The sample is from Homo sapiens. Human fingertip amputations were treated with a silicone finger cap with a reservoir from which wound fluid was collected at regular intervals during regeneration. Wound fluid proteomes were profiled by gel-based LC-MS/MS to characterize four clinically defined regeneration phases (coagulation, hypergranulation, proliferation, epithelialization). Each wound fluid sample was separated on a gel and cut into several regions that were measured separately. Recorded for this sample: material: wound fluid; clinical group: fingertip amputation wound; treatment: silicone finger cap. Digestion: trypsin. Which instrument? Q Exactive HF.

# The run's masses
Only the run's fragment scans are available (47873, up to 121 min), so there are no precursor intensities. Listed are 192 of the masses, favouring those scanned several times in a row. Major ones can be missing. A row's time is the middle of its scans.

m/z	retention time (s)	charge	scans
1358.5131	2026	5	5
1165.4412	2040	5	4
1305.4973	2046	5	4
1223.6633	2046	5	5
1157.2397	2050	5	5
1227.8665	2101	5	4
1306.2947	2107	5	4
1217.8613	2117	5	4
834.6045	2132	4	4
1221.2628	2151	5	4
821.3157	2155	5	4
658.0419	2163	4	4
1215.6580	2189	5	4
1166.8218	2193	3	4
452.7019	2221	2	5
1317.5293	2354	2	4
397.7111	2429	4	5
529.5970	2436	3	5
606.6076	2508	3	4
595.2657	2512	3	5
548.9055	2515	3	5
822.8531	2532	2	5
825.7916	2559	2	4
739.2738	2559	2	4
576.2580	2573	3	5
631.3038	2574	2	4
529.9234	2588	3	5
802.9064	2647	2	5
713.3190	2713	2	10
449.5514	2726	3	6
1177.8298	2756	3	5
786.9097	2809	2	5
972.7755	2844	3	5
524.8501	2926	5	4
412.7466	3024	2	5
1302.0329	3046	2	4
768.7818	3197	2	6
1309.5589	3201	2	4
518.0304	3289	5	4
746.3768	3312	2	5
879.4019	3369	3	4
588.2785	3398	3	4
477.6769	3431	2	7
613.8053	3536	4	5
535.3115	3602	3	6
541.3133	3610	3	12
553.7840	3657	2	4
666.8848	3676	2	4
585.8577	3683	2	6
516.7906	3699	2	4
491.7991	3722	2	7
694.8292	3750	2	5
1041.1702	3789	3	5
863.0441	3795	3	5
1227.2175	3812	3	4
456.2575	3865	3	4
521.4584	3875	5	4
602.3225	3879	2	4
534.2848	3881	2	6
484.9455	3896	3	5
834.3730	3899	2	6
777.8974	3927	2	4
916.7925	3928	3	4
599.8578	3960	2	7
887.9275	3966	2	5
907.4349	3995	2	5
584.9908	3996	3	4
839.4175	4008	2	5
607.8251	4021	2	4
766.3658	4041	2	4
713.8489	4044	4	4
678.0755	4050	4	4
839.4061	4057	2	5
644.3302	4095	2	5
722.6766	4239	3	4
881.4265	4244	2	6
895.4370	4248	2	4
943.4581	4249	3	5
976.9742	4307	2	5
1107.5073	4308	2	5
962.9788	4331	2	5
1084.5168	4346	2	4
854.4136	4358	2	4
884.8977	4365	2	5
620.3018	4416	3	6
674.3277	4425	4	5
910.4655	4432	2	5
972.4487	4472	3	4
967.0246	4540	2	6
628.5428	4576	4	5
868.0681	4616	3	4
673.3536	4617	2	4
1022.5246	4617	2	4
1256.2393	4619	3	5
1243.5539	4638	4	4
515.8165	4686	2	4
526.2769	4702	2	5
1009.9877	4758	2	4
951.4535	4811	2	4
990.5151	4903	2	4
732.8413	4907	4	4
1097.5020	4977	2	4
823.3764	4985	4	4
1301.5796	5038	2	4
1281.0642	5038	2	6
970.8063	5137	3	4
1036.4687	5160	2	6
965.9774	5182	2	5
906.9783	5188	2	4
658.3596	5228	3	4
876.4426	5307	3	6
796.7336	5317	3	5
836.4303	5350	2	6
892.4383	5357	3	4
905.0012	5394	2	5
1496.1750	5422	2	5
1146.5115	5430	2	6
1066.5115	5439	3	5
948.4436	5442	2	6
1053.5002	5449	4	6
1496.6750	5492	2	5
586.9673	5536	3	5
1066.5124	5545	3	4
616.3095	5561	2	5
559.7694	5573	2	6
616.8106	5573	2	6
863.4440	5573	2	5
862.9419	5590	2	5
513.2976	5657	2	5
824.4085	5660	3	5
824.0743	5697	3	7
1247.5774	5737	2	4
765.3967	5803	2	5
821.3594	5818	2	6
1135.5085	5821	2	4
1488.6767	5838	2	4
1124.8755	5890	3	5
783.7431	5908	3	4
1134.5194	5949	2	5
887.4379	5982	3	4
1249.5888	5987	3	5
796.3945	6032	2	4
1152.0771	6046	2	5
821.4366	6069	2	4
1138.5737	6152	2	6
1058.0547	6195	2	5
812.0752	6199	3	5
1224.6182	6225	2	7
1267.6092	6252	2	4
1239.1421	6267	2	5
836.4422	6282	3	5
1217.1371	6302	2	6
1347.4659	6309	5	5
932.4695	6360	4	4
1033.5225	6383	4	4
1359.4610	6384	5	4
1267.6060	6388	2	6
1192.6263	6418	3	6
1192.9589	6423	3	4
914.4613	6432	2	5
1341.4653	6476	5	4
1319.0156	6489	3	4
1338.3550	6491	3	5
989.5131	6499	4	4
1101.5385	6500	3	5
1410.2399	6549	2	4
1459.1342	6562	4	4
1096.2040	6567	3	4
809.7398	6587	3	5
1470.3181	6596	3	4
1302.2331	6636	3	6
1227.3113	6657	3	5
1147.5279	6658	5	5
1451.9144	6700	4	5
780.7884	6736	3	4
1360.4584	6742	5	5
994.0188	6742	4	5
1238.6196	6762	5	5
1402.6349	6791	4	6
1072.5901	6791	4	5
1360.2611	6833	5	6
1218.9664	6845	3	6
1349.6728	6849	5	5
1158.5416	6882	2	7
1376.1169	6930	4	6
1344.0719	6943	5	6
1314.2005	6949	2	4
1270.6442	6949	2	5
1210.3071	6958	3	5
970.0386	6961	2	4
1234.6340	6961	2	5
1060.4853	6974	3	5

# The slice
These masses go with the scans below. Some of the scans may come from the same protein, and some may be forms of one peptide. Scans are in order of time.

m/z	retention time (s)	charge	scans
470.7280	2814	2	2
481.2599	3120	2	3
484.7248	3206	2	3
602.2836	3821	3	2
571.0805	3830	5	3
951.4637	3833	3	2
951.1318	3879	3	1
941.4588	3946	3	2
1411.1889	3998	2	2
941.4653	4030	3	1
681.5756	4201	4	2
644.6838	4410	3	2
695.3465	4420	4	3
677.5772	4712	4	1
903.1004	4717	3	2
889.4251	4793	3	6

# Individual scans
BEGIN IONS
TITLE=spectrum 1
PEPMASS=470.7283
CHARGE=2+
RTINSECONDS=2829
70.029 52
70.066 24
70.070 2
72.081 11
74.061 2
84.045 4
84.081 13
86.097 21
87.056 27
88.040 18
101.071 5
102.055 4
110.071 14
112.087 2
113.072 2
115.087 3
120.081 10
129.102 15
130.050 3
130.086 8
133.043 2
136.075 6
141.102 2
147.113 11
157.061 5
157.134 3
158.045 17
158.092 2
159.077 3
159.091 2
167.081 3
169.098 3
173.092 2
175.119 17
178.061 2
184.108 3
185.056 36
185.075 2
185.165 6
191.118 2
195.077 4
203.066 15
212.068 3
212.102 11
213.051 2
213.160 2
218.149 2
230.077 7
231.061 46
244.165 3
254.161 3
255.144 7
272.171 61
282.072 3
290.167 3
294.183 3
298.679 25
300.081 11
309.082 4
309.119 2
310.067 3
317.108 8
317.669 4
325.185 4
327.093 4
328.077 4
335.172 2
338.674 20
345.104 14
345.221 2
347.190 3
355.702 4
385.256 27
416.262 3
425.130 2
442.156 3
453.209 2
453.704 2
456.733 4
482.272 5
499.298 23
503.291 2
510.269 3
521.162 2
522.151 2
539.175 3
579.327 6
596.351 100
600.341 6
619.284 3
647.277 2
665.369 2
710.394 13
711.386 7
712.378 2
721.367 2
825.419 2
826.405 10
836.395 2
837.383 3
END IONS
Possible sequences:
1) DDNPNLPR - high, 99%
Protein: Albumin (ALB, P02768)
Marked peaks:
596.351: y5
272.171: y2
231.061: b2
87.056: Imm-N
385.256: y3
298.679: y5++
70.066: Imm-P
499.298: y4
86.097: Imm-L/I
88.040: a1
175.119: y1
203.066: a2
345.104: b3
710.394: y6
212.102: internal NP
317.108: a3
255.144: y2-NH3
230.077: internal DN
579.327: y5-NH3
482.272: y4-NH3
328.077: b3-NH3
355.702: y6++
325.185: internal PNL
327.093: b3-H2O
290.167: y5-NH3++
347.190: y6-NH3++
442.156: b4
254.161: y2-H2O
184.108: internal NP-CO
539.175: b5-NH3
213.051: b2-H2O
425.130: b4-NH3
825.419: y7
158.092: y1-NH3
112.087: Imm-R-NH3

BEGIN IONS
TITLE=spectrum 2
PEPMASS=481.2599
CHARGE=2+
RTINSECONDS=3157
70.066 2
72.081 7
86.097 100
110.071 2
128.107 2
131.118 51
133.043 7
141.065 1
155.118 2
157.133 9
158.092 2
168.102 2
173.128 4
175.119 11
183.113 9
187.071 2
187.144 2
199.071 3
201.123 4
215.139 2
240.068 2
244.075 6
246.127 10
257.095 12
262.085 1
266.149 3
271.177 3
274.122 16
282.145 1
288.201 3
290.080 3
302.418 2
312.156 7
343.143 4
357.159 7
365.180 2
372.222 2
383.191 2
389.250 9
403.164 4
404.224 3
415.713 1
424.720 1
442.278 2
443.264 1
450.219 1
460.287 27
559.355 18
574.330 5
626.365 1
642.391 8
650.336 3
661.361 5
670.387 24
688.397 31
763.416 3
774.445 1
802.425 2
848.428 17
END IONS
Possible sequences:
1) LC(+57.02)T(+27.99)VATLR - fairly high, 90%
Protein: Albumin (ALB, P02768)
Marked peaks:
86.097: Imm-L/I
688.397: y6
460.287: y4
670.387: y6-H2O
559.355: y5
848.428: y7
274.122: b2
175.119: y1
246.127: a2
389.250: y3
133.043: Imm-C(cam)
72.081: Imm-V
403.164: b3
271.177: y2-NH3
288.201: y2
290.080: internal C(+57.02)T(+27.99)
372.222: y3-NH3
187.144: internal TL-CO
215.139: internal TL
158.092: y1-NH3
442.278: y4-H2O
424.720: y7++
443.264: y4-NH3
262.085: internal C(+57.02)T(+27.99)-CO
415.713: y7-H2O++

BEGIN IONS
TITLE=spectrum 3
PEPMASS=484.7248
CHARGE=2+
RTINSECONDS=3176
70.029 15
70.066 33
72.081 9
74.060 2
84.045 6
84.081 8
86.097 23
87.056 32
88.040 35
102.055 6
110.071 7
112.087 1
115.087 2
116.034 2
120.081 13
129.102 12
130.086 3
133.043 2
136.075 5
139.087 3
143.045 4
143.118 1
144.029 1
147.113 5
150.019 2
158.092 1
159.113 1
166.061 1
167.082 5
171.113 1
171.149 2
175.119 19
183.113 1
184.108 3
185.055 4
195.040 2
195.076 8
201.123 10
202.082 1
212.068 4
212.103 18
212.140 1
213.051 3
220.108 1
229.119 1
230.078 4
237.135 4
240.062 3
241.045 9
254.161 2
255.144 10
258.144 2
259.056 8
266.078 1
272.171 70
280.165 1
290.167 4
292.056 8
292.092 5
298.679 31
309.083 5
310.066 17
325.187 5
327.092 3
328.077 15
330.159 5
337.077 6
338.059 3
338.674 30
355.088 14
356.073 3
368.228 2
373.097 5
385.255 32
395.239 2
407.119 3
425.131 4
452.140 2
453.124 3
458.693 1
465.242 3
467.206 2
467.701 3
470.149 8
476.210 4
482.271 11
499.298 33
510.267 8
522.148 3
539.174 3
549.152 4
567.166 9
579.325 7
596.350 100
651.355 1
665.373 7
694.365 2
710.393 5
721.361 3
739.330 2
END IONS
Relative to scan 1, the neutral mass is about 27.99 Da heavier. Shared peaks include that scan's y1, y2, y3, y4, y5, y5++ and y6. Moved by the same mass: scan 1's b2 to 259.056, b3 to 373.097, b4 to 470.149.
Possible sequences:
1) (+27.99)-DDNPNLPR - fairly high, 85%
Protein: Albumin (ALB, P02768)
Marked peaks:
596.350: y5
272.171: y2
88.040: Imm-D
499.298: y4
70.066: Imm-P
87.056: Imm-N
385.255: y3
298.679: y5++
86.097: Imm-L/I
175.119: y1
212.103: internal NP
355.088: b3-H2O
482.271: y4-NH3
255.144: y2-NH3
241.045: b2-H2O
567.166: b5-NH3
259.056: b2
470.149: b4
579.325: y5-NH3
325.187: internal PNL
373.097: b3
710.393: y6
290.167: y5-NH3++
476.210: prec-NH3++
230.078: internal DN
184.108: internal NP-CO
453.124: b4-NH3
356.073: b3-NH3
254.161: y2-H2O
452.140: b4-H2O
116.034: a1
368.228: y3-NH3
158.092: y1-NH3
112.087: Imm-R-NH3
144.029: b1
202.082: internal DN-CO

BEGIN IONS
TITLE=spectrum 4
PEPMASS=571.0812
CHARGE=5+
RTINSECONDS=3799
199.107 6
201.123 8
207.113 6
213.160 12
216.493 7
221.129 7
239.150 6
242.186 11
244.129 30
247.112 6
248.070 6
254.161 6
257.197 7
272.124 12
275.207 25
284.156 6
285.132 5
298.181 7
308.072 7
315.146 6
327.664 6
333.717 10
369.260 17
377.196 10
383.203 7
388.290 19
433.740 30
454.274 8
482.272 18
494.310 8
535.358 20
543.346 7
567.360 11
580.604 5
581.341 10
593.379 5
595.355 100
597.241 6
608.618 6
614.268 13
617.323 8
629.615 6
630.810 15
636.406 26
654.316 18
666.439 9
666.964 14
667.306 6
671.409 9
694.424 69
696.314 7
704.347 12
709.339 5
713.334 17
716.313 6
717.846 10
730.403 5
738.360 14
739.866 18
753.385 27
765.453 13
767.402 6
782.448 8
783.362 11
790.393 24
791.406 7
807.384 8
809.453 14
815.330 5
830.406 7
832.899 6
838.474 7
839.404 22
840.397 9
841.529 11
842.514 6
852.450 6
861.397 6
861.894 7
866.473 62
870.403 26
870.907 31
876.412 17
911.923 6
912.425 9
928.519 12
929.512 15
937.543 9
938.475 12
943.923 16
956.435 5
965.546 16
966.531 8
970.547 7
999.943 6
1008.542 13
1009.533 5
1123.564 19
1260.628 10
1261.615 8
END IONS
Possible sequences:
1) LVRPEVD(+57.02)VM(+15.99)C(+57.02)TAFHDNEETFLKK - fairly high, 90%
Protein: Albumin (ALB, P02768)
Marked peaks:
595.355: b5
694.424: b6
866.473: b7
870.907: y14++ M+1
244.129: internal VD(+57.02)-CO
433.740: b7++
870.403: y14++
636.406: y5
275.207: y2
790.393: y13++
535.358: y4
1123.564: y9
388.290: y3
482.272: internal VRPE
739.866: y12++
369.260: b3
965.546: b8
943.923: y15++
630.810: y10++
765.453: y6
1008.542: y8
704.347: y11++
272.124: internal VD(+57.02)
213.160: b2
242.186: internal LK
567.360: a5
1260.628: y10
912.425: y15-CH4SO++ M+1
937.543: a8
298.181: b5++
383.203: internal RPE
861.894: y14-NH3++
308.072: internal M(+15.99)C(+57.02)
838.474: a7
696.314: b17+++
257.197: y2-H2O
247.112: internal VM(+15.99)
911.923: y15-CH4SO++
254.161: internal RP
629.615: y15+++
861.397: y14-H2O++
580.604: y14+++
285.132: internal FH

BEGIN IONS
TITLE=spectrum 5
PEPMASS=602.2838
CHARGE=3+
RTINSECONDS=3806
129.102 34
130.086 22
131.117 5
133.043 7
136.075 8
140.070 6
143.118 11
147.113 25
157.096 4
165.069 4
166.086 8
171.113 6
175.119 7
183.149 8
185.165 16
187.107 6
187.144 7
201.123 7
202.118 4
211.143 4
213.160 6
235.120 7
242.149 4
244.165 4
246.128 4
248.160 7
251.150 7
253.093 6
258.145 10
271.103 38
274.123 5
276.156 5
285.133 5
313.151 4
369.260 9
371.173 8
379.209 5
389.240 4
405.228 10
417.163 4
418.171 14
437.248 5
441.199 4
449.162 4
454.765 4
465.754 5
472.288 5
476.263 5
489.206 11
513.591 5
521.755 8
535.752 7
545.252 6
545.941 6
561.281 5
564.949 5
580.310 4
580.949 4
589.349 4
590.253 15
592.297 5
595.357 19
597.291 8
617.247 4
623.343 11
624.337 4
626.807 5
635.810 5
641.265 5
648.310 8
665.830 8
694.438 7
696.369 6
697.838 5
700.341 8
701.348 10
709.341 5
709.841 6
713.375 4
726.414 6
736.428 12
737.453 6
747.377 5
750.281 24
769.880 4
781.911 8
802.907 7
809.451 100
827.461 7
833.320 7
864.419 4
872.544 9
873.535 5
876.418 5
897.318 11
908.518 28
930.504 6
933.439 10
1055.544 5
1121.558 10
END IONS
Relative to scan 4, the neutral mass is about 1046.54 Da lighter. Shared peaks include scan 4's b2, b3 and b5.
Possible sequences:
1) LVRPEVDVM(+15.99)C(+57.02)TAFHD - high, 99%
Protein: Albumin (ALB, P02768)
Marked peaks:
809.451: b7
271.103: y2
908.518: b8
750.281: y6
595.357: b5
185.165: a2
590.253: y5
418.171: y3
489.206: y4
897.318: y7
405.228: b7++
369.260: b3
833.320: y7-CH4SO
133.043: Imm-C(cam)
253.093: y2-H2O
213.160: b2
1055.544: b9
449.162: y7++
417.163: y7-CH4SO++
580.949: prec-CH4SO+++
454.765: b8++
441.199: internal PEVD

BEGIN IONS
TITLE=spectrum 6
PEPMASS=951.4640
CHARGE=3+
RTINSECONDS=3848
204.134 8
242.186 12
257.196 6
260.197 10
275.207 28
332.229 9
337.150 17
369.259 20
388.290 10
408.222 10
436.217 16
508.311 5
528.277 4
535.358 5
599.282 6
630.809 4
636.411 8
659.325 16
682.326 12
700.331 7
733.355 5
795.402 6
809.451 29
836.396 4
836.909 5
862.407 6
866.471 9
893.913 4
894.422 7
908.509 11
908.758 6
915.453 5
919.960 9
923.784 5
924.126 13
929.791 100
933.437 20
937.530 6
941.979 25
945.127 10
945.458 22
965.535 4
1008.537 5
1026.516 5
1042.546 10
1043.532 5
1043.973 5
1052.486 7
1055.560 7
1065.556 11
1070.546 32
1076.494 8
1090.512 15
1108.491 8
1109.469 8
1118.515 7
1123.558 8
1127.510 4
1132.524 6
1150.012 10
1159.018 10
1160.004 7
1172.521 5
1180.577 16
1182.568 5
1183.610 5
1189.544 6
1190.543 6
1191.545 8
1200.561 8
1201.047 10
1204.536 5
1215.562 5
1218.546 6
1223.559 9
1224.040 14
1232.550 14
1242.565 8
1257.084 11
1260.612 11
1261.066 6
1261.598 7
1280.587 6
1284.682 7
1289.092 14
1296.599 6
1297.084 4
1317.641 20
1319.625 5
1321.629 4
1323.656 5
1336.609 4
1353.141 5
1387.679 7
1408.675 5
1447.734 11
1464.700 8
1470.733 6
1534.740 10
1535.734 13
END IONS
Possible sequences: none found

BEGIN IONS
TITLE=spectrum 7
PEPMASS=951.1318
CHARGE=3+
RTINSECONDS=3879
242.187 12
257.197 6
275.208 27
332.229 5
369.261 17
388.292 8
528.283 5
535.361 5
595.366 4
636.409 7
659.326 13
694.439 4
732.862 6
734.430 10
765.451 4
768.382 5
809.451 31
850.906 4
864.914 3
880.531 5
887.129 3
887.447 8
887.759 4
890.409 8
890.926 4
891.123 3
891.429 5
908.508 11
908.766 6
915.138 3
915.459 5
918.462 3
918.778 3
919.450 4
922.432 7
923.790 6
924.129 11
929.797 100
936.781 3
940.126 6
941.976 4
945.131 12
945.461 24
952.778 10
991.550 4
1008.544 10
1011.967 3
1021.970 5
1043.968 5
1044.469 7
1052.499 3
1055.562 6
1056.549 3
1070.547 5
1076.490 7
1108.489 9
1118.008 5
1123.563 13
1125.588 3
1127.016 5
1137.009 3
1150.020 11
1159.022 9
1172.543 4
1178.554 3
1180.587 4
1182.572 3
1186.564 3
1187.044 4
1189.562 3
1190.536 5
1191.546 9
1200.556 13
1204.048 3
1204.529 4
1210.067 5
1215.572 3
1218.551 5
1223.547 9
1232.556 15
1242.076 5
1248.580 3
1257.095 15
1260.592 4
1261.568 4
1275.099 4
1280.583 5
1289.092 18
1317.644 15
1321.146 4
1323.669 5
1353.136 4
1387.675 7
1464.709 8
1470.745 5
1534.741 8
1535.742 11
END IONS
Same neutral mass as scan 4, in a different charge state. A modification may sit on another residue here, which would move the fragments between the two sites. The peaks in common include that scan's b5, y2, y3, y4, y5, y6, y8 and y9.
Possible sequences:
1) LVRPEVDVM(+15.99)C(+57.02)TAFH(+57.02)DNEETFLKK - fairly high, 85%
2) LVRPEVDVM(+15.99)C(+57.02)TAFHD(+57.02)NEETFLKK - very low, 5%
Protein: Albumin (ALB, P02768)
Marked peaks (top candidate):
929.797: prec-CH4SO+++
809.451: b7
275.208: y2
945.461: prec-NH3+++
1289.092: b21++
369.261: b3
1232.556: b20++
1317.644: y10
659.326: y10++
1123.563: y9
945.131: prec-H2O+++
242.187: internal LK
908.508: b8
1150.020: b19-H2O++
1535.742: y12
1008.544: y8
1108.489: b18++
1223.547: b20-H2O++
1159.022: b19++
388.292: y3
1464.709: y11
1534.741: b13
890.409: y14-NH3++
1044.469: b17++ M+1
636.409: y5
1387.675: b12
922.432: b15++
732.862: y11++
1055.562: b9
257.197: y2-H2O
880.531: a8
528.283: b9++
1470.745: b13-CH4SO
535.361: y4
1043.968: b17++
768.382: y12++
1021.970: y16++
1280.583: b21-NH3++
1242.076: y20++
1210.067: y20-CH4SO++
1323.669: b12-CH4SO
765.451: y6
1353.136: b22++
595.366: b5
864.914: b14++
1215.572: b10

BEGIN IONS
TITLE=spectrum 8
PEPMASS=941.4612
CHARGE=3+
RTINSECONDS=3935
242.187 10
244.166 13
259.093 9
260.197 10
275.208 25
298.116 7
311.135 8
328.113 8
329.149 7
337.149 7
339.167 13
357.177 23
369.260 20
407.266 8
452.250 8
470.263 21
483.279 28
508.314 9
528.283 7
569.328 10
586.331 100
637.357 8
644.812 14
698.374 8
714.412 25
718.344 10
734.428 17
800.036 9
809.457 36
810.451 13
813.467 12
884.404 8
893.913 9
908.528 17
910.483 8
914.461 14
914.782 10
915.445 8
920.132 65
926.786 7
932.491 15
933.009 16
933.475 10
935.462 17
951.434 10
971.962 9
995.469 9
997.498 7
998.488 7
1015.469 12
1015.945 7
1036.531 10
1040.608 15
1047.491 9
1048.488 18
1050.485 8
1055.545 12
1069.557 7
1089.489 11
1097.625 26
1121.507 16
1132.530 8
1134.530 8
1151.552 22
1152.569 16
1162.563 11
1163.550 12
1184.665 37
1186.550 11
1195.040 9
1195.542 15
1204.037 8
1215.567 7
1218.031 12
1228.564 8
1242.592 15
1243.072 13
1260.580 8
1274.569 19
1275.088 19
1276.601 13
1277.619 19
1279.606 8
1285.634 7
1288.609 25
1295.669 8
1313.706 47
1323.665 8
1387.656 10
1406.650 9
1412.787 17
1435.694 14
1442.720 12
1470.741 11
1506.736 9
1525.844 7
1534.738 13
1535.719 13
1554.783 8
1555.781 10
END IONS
Relative to scan 7, this peptide measures about 29.01 Da lighter. Shared peaks include scan 7's b7, b8, b9, b9++, b10, b12, b13 and y2. Moved by the same mass, divided by the ion's charge: that scan's b20++ to 1218.031, b21++ to 1274.569, y10 to 1288.609, y10++ to 644.812, y11 to 1435.694.
Possible sequences:
1) LVRPEVDVM(+15.99)C(+57.02)TAFHDNEET(+27.99)FLKK - medium, 75%
2) LVRPEVDVM(+15.99)C(+57.02)TAFHDNEETFLK(+27.99)K - very low, 5%
Protein: Albumin (ALB, P02768), if the peptide is right
Marked peaks (top candidate):
809.457: b7
1288.609: y10
275.208: y2
1151.552: y9
369.260: b3
1274.569: b21++
908.528: b8
935.462: prec-H2O+++
644.812: y10++
1435.694: y11
1534.738: b13
1055.545: b9
1015.469: b17++
1218.031: b20++
1470.741: b13-CH4SO
1036.531: y8
1387.656: b12
718.344: y11++
1506.736: y12
893.913: b15++
884.404: y14++
1323.665: b12-CH4SO
1134.530: y9-NH3
1215.567: b10
528.283: b9++

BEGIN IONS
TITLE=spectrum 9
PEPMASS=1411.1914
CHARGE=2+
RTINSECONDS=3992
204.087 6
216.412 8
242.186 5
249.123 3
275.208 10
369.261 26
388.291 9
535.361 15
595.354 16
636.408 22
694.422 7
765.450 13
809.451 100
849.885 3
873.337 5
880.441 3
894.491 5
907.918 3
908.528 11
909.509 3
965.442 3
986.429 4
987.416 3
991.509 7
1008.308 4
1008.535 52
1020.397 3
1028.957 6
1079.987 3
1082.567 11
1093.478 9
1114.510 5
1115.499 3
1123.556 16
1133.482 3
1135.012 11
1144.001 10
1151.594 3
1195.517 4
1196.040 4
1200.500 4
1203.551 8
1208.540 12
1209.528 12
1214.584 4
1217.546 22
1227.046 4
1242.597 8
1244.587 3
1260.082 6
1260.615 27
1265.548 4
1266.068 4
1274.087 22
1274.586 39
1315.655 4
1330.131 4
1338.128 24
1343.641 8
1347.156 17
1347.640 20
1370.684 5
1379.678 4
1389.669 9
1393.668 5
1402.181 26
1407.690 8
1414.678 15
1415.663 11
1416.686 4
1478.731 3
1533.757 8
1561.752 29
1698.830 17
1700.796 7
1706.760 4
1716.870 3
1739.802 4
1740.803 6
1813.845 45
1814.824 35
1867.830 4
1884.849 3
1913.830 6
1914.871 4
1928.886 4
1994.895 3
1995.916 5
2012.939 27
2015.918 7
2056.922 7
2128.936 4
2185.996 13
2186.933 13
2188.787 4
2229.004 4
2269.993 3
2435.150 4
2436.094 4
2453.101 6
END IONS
Possible sequences: unassigned

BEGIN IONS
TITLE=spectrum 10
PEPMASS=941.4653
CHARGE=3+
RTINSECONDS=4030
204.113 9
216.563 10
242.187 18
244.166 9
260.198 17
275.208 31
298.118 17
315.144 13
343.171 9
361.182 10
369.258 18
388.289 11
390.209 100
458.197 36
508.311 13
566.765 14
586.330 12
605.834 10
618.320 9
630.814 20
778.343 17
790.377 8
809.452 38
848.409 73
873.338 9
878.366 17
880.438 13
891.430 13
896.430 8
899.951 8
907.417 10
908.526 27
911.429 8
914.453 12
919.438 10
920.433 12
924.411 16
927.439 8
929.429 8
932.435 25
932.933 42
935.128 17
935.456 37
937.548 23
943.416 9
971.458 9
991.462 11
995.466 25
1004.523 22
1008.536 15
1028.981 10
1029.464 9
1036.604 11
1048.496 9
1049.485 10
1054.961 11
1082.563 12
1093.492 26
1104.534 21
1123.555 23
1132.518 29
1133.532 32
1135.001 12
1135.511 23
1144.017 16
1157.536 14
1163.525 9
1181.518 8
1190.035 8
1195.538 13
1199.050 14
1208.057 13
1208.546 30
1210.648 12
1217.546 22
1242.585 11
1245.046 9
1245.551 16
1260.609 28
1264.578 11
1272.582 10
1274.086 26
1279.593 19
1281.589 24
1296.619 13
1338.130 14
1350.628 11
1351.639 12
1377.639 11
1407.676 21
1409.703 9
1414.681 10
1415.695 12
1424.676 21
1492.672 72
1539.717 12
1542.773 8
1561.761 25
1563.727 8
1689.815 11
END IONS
Possible sequences:
1) RLVRPEVDVM(+15.99)C(+57.02)TAFHDNEETFLK - fairly high, 90%
Protein: Albumin (ALB, P02768)
Marked peaks:
935.456: prec-H2O+++
1208.546: b20++
1132.518: y9
1093.492: b18++
995.466: y8
1279.593: y10
242.187: y2-H2O
369.258: b3
260.198: y2
566.765: y9++
880.438: y7
508.311: y4
914.453: b15++
1351.639: y11 M+1
1350.628: y11
1028.981: b17++

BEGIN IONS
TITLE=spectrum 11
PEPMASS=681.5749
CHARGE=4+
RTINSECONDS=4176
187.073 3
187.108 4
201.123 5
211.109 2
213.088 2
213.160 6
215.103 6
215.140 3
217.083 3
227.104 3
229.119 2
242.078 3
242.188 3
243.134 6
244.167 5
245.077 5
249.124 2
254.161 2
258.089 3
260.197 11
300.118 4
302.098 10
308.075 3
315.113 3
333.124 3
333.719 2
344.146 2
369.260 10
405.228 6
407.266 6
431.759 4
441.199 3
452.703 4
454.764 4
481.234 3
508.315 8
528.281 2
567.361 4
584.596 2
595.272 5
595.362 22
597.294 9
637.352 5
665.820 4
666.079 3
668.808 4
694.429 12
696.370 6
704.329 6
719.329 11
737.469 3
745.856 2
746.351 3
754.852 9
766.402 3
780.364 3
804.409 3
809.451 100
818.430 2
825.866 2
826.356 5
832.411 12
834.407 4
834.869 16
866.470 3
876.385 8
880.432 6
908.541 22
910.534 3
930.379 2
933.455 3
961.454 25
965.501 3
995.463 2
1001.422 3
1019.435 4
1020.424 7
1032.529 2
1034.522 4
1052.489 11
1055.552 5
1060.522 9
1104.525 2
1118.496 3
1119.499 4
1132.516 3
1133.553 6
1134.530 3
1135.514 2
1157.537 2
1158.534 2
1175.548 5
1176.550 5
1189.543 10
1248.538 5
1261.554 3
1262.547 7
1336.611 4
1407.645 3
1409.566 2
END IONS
Possible sequences:
1) LVRPEVDVM(+15.99)C(+57.02)TAFHD(+57.02)NEETFLK - low, 40%
2) LVRPEVDVM(+15.99)C(+57.02)TAFH(+57.02)DNEETFLK - very low, 30%
Protein: Albumin (ALB, P02768), if the peptide is right
Marked peaks (top candidate):
809.451: b7
595.362: b5
834.869: y13++
694.429: b6
1052.489: y8
260.197: y2
1189.543: y9
369.260: b3
754.852: y12++
508.315: y4
405.228: b7++
704.329: y11++
213.160: b2
215.103: internal VD
407.266: y3
880.432: y7
595.272: y9++
637.352: y5
826.356: y13-NH3++
201.123: internal EV-CO
1055.552: b9
187.108: internal VD-CO
567.361: a5
668.808: y10++
454.764: b8++
1336.611: y10
333.124: internal C(+57.02)TA
766.402: y6
1407.645: y11
227.104: internal PE
746.351: y12-NH3++
308.075: internal M(+15.99)C(+57.02)
315.113: internal C(+57.02)TA-H2O
441.199: internal PEVD
242.188: y2-H2O
745.856: y12-H2O++
211.109: internal EV-H2O
825.866: y13-H2O++
344.146: internal EVD
249.124: internal TF
528.281: b9++
254.161: internal RP
229.119: internal EV

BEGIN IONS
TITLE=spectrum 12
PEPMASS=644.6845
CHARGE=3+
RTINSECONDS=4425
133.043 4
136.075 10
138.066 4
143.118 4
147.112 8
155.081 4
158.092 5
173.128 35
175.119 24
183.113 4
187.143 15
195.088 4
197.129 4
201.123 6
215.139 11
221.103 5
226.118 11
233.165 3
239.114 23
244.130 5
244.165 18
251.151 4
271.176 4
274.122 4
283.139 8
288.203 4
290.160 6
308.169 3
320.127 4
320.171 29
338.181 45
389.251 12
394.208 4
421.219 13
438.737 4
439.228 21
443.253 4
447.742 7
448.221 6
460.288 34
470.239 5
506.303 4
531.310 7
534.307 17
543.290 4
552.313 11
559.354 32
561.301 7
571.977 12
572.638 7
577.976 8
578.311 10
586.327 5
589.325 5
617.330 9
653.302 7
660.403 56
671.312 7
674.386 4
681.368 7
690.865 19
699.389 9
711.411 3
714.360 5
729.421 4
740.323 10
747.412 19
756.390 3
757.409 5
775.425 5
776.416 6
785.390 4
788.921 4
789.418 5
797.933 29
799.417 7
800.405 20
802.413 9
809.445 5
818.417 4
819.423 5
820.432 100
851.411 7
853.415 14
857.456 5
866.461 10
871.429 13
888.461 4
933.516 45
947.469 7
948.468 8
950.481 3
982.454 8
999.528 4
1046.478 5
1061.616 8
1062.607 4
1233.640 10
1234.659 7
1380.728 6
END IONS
Against scan 2, the neutral mass is about 970.53 Da heavier. Recurring here: scan 2's y1, y2, y3, y4 and y5.
Possible sequences:
1) SLHTLFGDKLC(+57.02)TVATLR - high, 99%
Protein: Albumin (ALB, P02768)
Marked peaks:
820.432: y7
660.403: y6
338.181: b3
933.516: y8
173.128: a2
460.288: y4
559.354: y5
320.171: b3-H2O
797.933: y14++
175.119: y1
239.114: internal HT
439.228: b4
690.865: y12++
747.412: y13++
534.307: b5-H2O
187.143: internal TL-CO
853.415: b8-H2O
871.429: b8
421.219: b4-H2O
389.251: y3
215.139: internal TL
552.313: b5
578.311: y15+++ M+1
866.461: y15++
617.330: y11++
1061.616: y9
577.976: y15+++
681.368: b6-H2O
531.310: y9++
201.123: b2
1380.728: y12
448.221: internal FGDK
789.418: y14-NH3++
221.103: internal HT-H2O
857.456: y15-H2O++
244.130: internal DK
158.092: y1-NH3
197.129: internal TL-H2O
788.921: y14-H2O++
999.528: b9
183.113: b2-H2O
251.151: internal LH
274.122: internal LC(+57.02)
133.043: Imm-C(cam)
271.176: y2-NH3
288.203: y2

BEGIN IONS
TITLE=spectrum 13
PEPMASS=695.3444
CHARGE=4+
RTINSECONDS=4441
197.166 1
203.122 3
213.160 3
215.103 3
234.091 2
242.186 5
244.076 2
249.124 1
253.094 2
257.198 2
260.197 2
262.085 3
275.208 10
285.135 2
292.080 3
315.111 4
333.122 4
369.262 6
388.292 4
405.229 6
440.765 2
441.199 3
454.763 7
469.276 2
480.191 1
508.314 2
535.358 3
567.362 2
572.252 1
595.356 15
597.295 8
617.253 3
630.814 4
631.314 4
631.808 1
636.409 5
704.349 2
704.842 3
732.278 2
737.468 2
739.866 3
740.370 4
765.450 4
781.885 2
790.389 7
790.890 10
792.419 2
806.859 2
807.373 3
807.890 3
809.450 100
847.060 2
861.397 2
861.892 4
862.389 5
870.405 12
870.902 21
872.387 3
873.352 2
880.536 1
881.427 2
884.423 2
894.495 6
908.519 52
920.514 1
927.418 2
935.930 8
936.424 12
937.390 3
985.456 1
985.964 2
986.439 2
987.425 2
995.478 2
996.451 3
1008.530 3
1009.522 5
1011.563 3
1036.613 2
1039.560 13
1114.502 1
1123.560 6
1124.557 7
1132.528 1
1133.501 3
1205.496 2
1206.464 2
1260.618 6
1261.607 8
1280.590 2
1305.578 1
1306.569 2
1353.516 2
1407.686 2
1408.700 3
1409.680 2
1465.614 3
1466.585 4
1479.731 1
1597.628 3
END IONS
Against scan 4, the neutral mass is about 73.02 Da lighter. Shared peaks include scan 4's y8, y9, y10, y10++, y11++, y12++, y13++ and y14++.
Possible sequences:
1) LVRPEVDVMC(+57.02)TAFHDNEETFLKK - high, 99%
Protein: Albumin (ALB, P02768)
Marked peaks:
809.450: b7
908.519: b8
870.902: y14++ M+1
595.356: b5
1039.560: b9
936.424: y15++ M+1
870.405: y14++
790.890: y13++ M+1
275.208: y2
935.930: y15++
790.389: y13++
1124.557: y9 M+1
454.763: b8++
1260.618: y10
369.262: b3
405.229: b7++
894.495: y7
1123.560: y9
636.409: y5
862.389: y14-NH3++ M+1
242.186: internal LK
333.122: internal C(+57.02)TA
631.314: y10++ M+1
861.892: y14-NH3++
740.370: y12++ M+1
388.292: y3
630.814: y10++
765.450: y6
315.111: internal C(+57.02)TA-H2O
1408.700: y11 M+1
739.866: y12++
1011.563: a9
213.160: b2
215.103: internal VD
1008.530: y8
535.358: y4
292.080: internal MC(+57.02)
262.085: internal C(+57.02)T
441.199: internal PEVD
1407.686: y11
704.349: y11++
985.964: y16++ M+1
861.397: y14-H2O++
285.135: internal FH
253.094: internal HD
781.885: y13-NH3++
567.362: a5
927.418: y15-NH3++
792.419: b7-NH3
244.076: internal C(+57.02)T-H2O
234.091: internal C(+57.02)T-CO
257.198: y2-H2O
985.456: y16++
249.124: internal TF
480.191: internal C(+57.02)TAF

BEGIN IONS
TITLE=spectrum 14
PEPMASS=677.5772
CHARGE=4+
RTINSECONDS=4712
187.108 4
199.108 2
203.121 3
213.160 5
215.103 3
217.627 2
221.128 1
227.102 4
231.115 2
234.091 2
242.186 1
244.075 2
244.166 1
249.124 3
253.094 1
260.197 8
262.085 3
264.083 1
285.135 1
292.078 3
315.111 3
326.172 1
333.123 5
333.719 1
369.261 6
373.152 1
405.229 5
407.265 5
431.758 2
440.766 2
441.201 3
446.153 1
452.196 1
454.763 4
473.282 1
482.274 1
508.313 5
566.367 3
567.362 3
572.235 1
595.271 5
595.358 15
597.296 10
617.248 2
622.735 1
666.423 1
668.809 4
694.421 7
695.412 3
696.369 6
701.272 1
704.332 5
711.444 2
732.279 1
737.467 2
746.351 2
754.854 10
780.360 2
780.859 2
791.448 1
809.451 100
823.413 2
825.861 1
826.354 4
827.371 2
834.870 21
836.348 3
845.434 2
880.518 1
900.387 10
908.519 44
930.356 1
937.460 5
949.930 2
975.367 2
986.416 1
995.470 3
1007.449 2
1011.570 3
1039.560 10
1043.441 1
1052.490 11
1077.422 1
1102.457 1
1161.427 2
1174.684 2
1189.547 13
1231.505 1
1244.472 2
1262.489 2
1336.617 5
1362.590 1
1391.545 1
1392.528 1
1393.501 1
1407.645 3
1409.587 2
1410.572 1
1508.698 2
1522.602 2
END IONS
Possible sequences:
1) LVRPEVDVMC(+57.02)TAFHDNEE(+57.02)TFLK - very low, 35%
2) LVRPEVDVMC(+57.02)TAFHDNE(+57.02)ETFLK - very low, 35%
Protein: Albumin (ALB, P02768), if the peptide is right
Marked peaks (top candidate):
809.451: b7
908.519: b8
834.870: y13++
595.358: b5
1189.547: y9
1052.490: y8
754.854: y12++
900.387: y14++
1039.560: b9
260.197: y2
694.421: b6
369.261: b3
333.123: internal C(+57.02)TA
1336.617: y10
508.313: y4
407.265: y3
595.271: y9++
405.229: b7++
213.160: b2
704.332: y11++
937.460: y7
668.809: y10++
187.108: internal VD-CO
826.354: y13-NH3++
454.763: b8++
227.102: internal PE
315.111: internal C(+57.02)TA-H2O
292.078: internal MC(+57.02)
567.362: a5
1407.645: y11
1011.570: a9
262.085: internal C(+57.02)T
249.124: internal TF
441.201: internal PEVD
215.103: internal VD
203.121: internal VM-CO
199.108: internal PE-CO
231.115: internal VM
949.930: y15++
234.091: internal C(+57.02)T-CO
244.075: internal C(+57.02)T-H2O
823.413: y6
1508.698: y12
791.448: b7-H2O
285.135: internal FH
221.128: internal TF-CO
825.861: y13-H2O++
880.518: a8
482.274: internal VRPE
242.186: y2-H2O
326.172: internal PEV
264.083: internal MC(+57.02)-CO
253.094: internal HD

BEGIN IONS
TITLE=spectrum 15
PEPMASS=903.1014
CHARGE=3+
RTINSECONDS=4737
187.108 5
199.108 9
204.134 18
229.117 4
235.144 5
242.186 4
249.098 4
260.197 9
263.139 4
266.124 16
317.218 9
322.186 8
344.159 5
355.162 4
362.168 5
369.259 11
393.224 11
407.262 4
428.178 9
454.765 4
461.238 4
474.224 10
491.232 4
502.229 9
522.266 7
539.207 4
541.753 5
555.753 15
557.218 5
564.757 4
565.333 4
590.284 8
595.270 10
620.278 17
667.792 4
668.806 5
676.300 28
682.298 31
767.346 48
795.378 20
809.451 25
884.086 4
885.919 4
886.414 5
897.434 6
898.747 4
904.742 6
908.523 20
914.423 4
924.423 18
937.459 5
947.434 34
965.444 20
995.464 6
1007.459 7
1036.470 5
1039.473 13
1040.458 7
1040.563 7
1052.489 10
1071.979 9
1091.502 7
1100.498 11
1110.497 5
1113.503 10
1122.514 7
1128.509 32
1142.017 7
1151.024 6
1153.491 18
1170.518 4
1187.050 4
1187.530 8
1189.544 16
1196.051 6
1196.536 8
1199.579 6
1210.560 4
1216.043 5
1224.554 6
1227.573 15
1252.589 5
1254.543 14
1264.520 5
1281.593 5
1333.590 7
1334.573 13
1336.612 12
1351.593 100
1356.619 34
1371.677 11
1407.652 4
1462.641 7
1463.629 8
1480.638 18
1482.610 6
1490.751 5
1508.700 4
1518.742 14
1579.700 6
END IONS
Relative to scan 13, the neutral mass is about 71.07 Da lighter. Recurring here: scan 13's b3, b7, b8 and b8++. Moved by the same mass: scan 13's y3 to 317.218 (y2 here), y5 to 565.333 (y4 here), y8 to 937.459 (y7 here), y9 to 1052.489 (y8 here), y10 to 1189.544 (y9 here).
Possible sequences:
1) LVRPEVDVMC(+57.02)TAFHDNEETFLK(+57.02) - medium, 75%
Protein: Albumin (ALB, P02768), if the peptide is right
Marked peaks:
809.451: b7
908.523: b8
204.134: y1
1189.544: y9
1518.742: b13
1336.612: y10
369.259: b3
1371.677: b12
1113.503: b19-H2O++
1052.489: y8
595.270: y9++
317.218: y2
1071.979: b18++
1187.530: b20-NH3++
1122.514: b19++
1007.459: b17++
1196.051: b20++
1199.579: b10
897.434: prec-NH3+++
187.108: y1-NH3
1490.751: a13
937.459: y7
1252.589: b21++
668.806: y10++
886.414: b15++ M+1
1187.050: b20-H2O++
454.765: b8++
565.333: y4
885.919: b15++
1407.652: y11
1508.700: y12

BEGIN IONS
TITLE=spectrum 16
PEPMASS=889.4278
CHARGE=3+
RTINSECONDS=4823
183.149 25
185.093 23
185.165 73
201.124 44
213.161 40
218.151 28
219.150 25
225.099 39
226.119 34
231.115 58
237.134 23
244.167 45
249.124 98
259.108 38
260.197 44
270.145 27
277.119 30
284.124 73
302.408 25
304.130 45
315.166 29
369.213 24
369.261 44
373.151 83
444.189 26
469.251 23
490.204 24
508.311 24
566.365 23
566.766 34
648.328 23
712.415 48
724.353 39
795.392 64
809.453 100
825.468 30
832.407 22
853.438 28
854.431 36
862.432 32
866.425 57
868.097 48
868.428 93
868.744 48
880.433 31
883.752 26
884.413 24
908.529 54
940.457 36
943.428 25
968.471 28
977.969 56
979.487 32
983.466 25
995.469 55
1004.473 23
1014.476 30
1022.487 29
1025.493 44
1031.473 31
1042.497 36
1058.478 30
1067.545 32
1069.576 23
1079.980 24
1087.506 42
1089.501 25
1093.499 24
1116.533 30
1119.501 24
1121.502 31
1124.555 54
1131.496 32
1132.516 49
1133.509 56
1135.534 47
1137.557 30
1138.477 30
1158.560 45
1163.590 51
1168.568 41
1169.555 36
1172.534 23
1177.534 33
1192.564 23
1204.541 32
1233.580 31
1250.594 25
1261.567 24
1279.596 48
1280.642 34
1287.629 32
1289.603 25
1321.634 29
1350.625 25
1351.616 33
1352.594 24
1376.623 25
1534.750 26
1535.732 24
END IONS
Compared with scan 10, this peptide measures about 156.11 Da lighter. Recurring here: that scan's y2, y4, y7, y8, y9, y9++, y10 and y11.
Possible sequences:
1) LVRPEVDVM(+15.99)C(+57.02)TAFHDNEETFLK - high, 99%
Protein: Albumin (ALB, P02768)
Marked peaks:
809.453: b7
868.428: prec-CH4SO+++ M+1
185.165: a2
995.469: y8
908.529: b8
1132.516: y9
868.097: prec-CH4SO+++
1279.596: y10
260.197: y2
369.261: b3
213.161: b2
566.766: y9++
862.432: y7-H2O
880.433: y7
1121.502: b19-H2O++
883.752: prec-NH3+++
1534.750: b13
1350.625: y11
508.311: y4
1261.567: y10-H2O
1079.980: b18++

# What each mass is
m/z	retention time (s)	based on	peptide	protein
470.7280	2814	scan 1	DDNPNLPR	ALB
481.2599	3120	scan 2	LC(+57.02)T(+27.99)VATLR	ALB
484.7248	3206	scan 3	(+27.99)-DDNPNLPR	ALB
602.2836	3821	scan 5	LVRPEVDVM(+15.99)C(+57.02)TAFHD	ALB
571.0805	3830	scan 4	LVRPEVD(+57.02)VM(+15.99)C(+57.02)TAFHDNEETFLKK	ALB
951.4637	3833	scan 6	unknown	-
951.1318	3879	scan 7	LVRPEVDVM(+15.99)C(+57.02)TAFH(+57.02)DNEETFLKK (site uncertain)	ALB
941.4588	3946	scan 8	LVRPEVDVM(+15.99)C(+57.02)TAFHDNEET(+27.99)FLKK (uncertain)	ALB, if the peptide is right
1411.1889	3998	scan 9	unknown	-
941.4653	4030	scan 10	RLVRPEVDVM(+15.99)C(+57.02)TAFHDNEETFLK	ALB
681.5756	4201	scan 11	LVRPEVDVM(+15.99)C(+57.02)TAFHD(+57.02)NEETFLK (only a guess)	ALB, if the peptide is right
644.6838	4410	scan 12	SLHTLFGDKLC(+57.02)TVATLR	ALB
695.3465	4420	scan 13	LVRPEVDVMC(+57.02)TAFHDNEETFLKK	ALB
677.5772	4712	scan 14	LVRPEVDVMC(+57.02)TAFHDNEE(+57.02)TFLK (only a guess)	ALB, if the peptide is right
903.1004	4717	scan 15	LVRPEVDVMC(+57.02)TAFHDNEETFLK(+57.02) (uncertain)	ALB, if the peptide is right
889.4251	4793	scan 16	LVRPEVDVM(+15.99)C(+57.02)TAFHDNEETFLK	ALB

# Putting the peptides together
- Scans 1, 2, 3, 4, 5, 7, 10, 12, 13 and 16: 7 peptides of Albumin (ALB, P02768). These scans cover residues 89-105 and 131-161 of its 609 residues. Scans 8, 11, 14 and 15 may belong here too.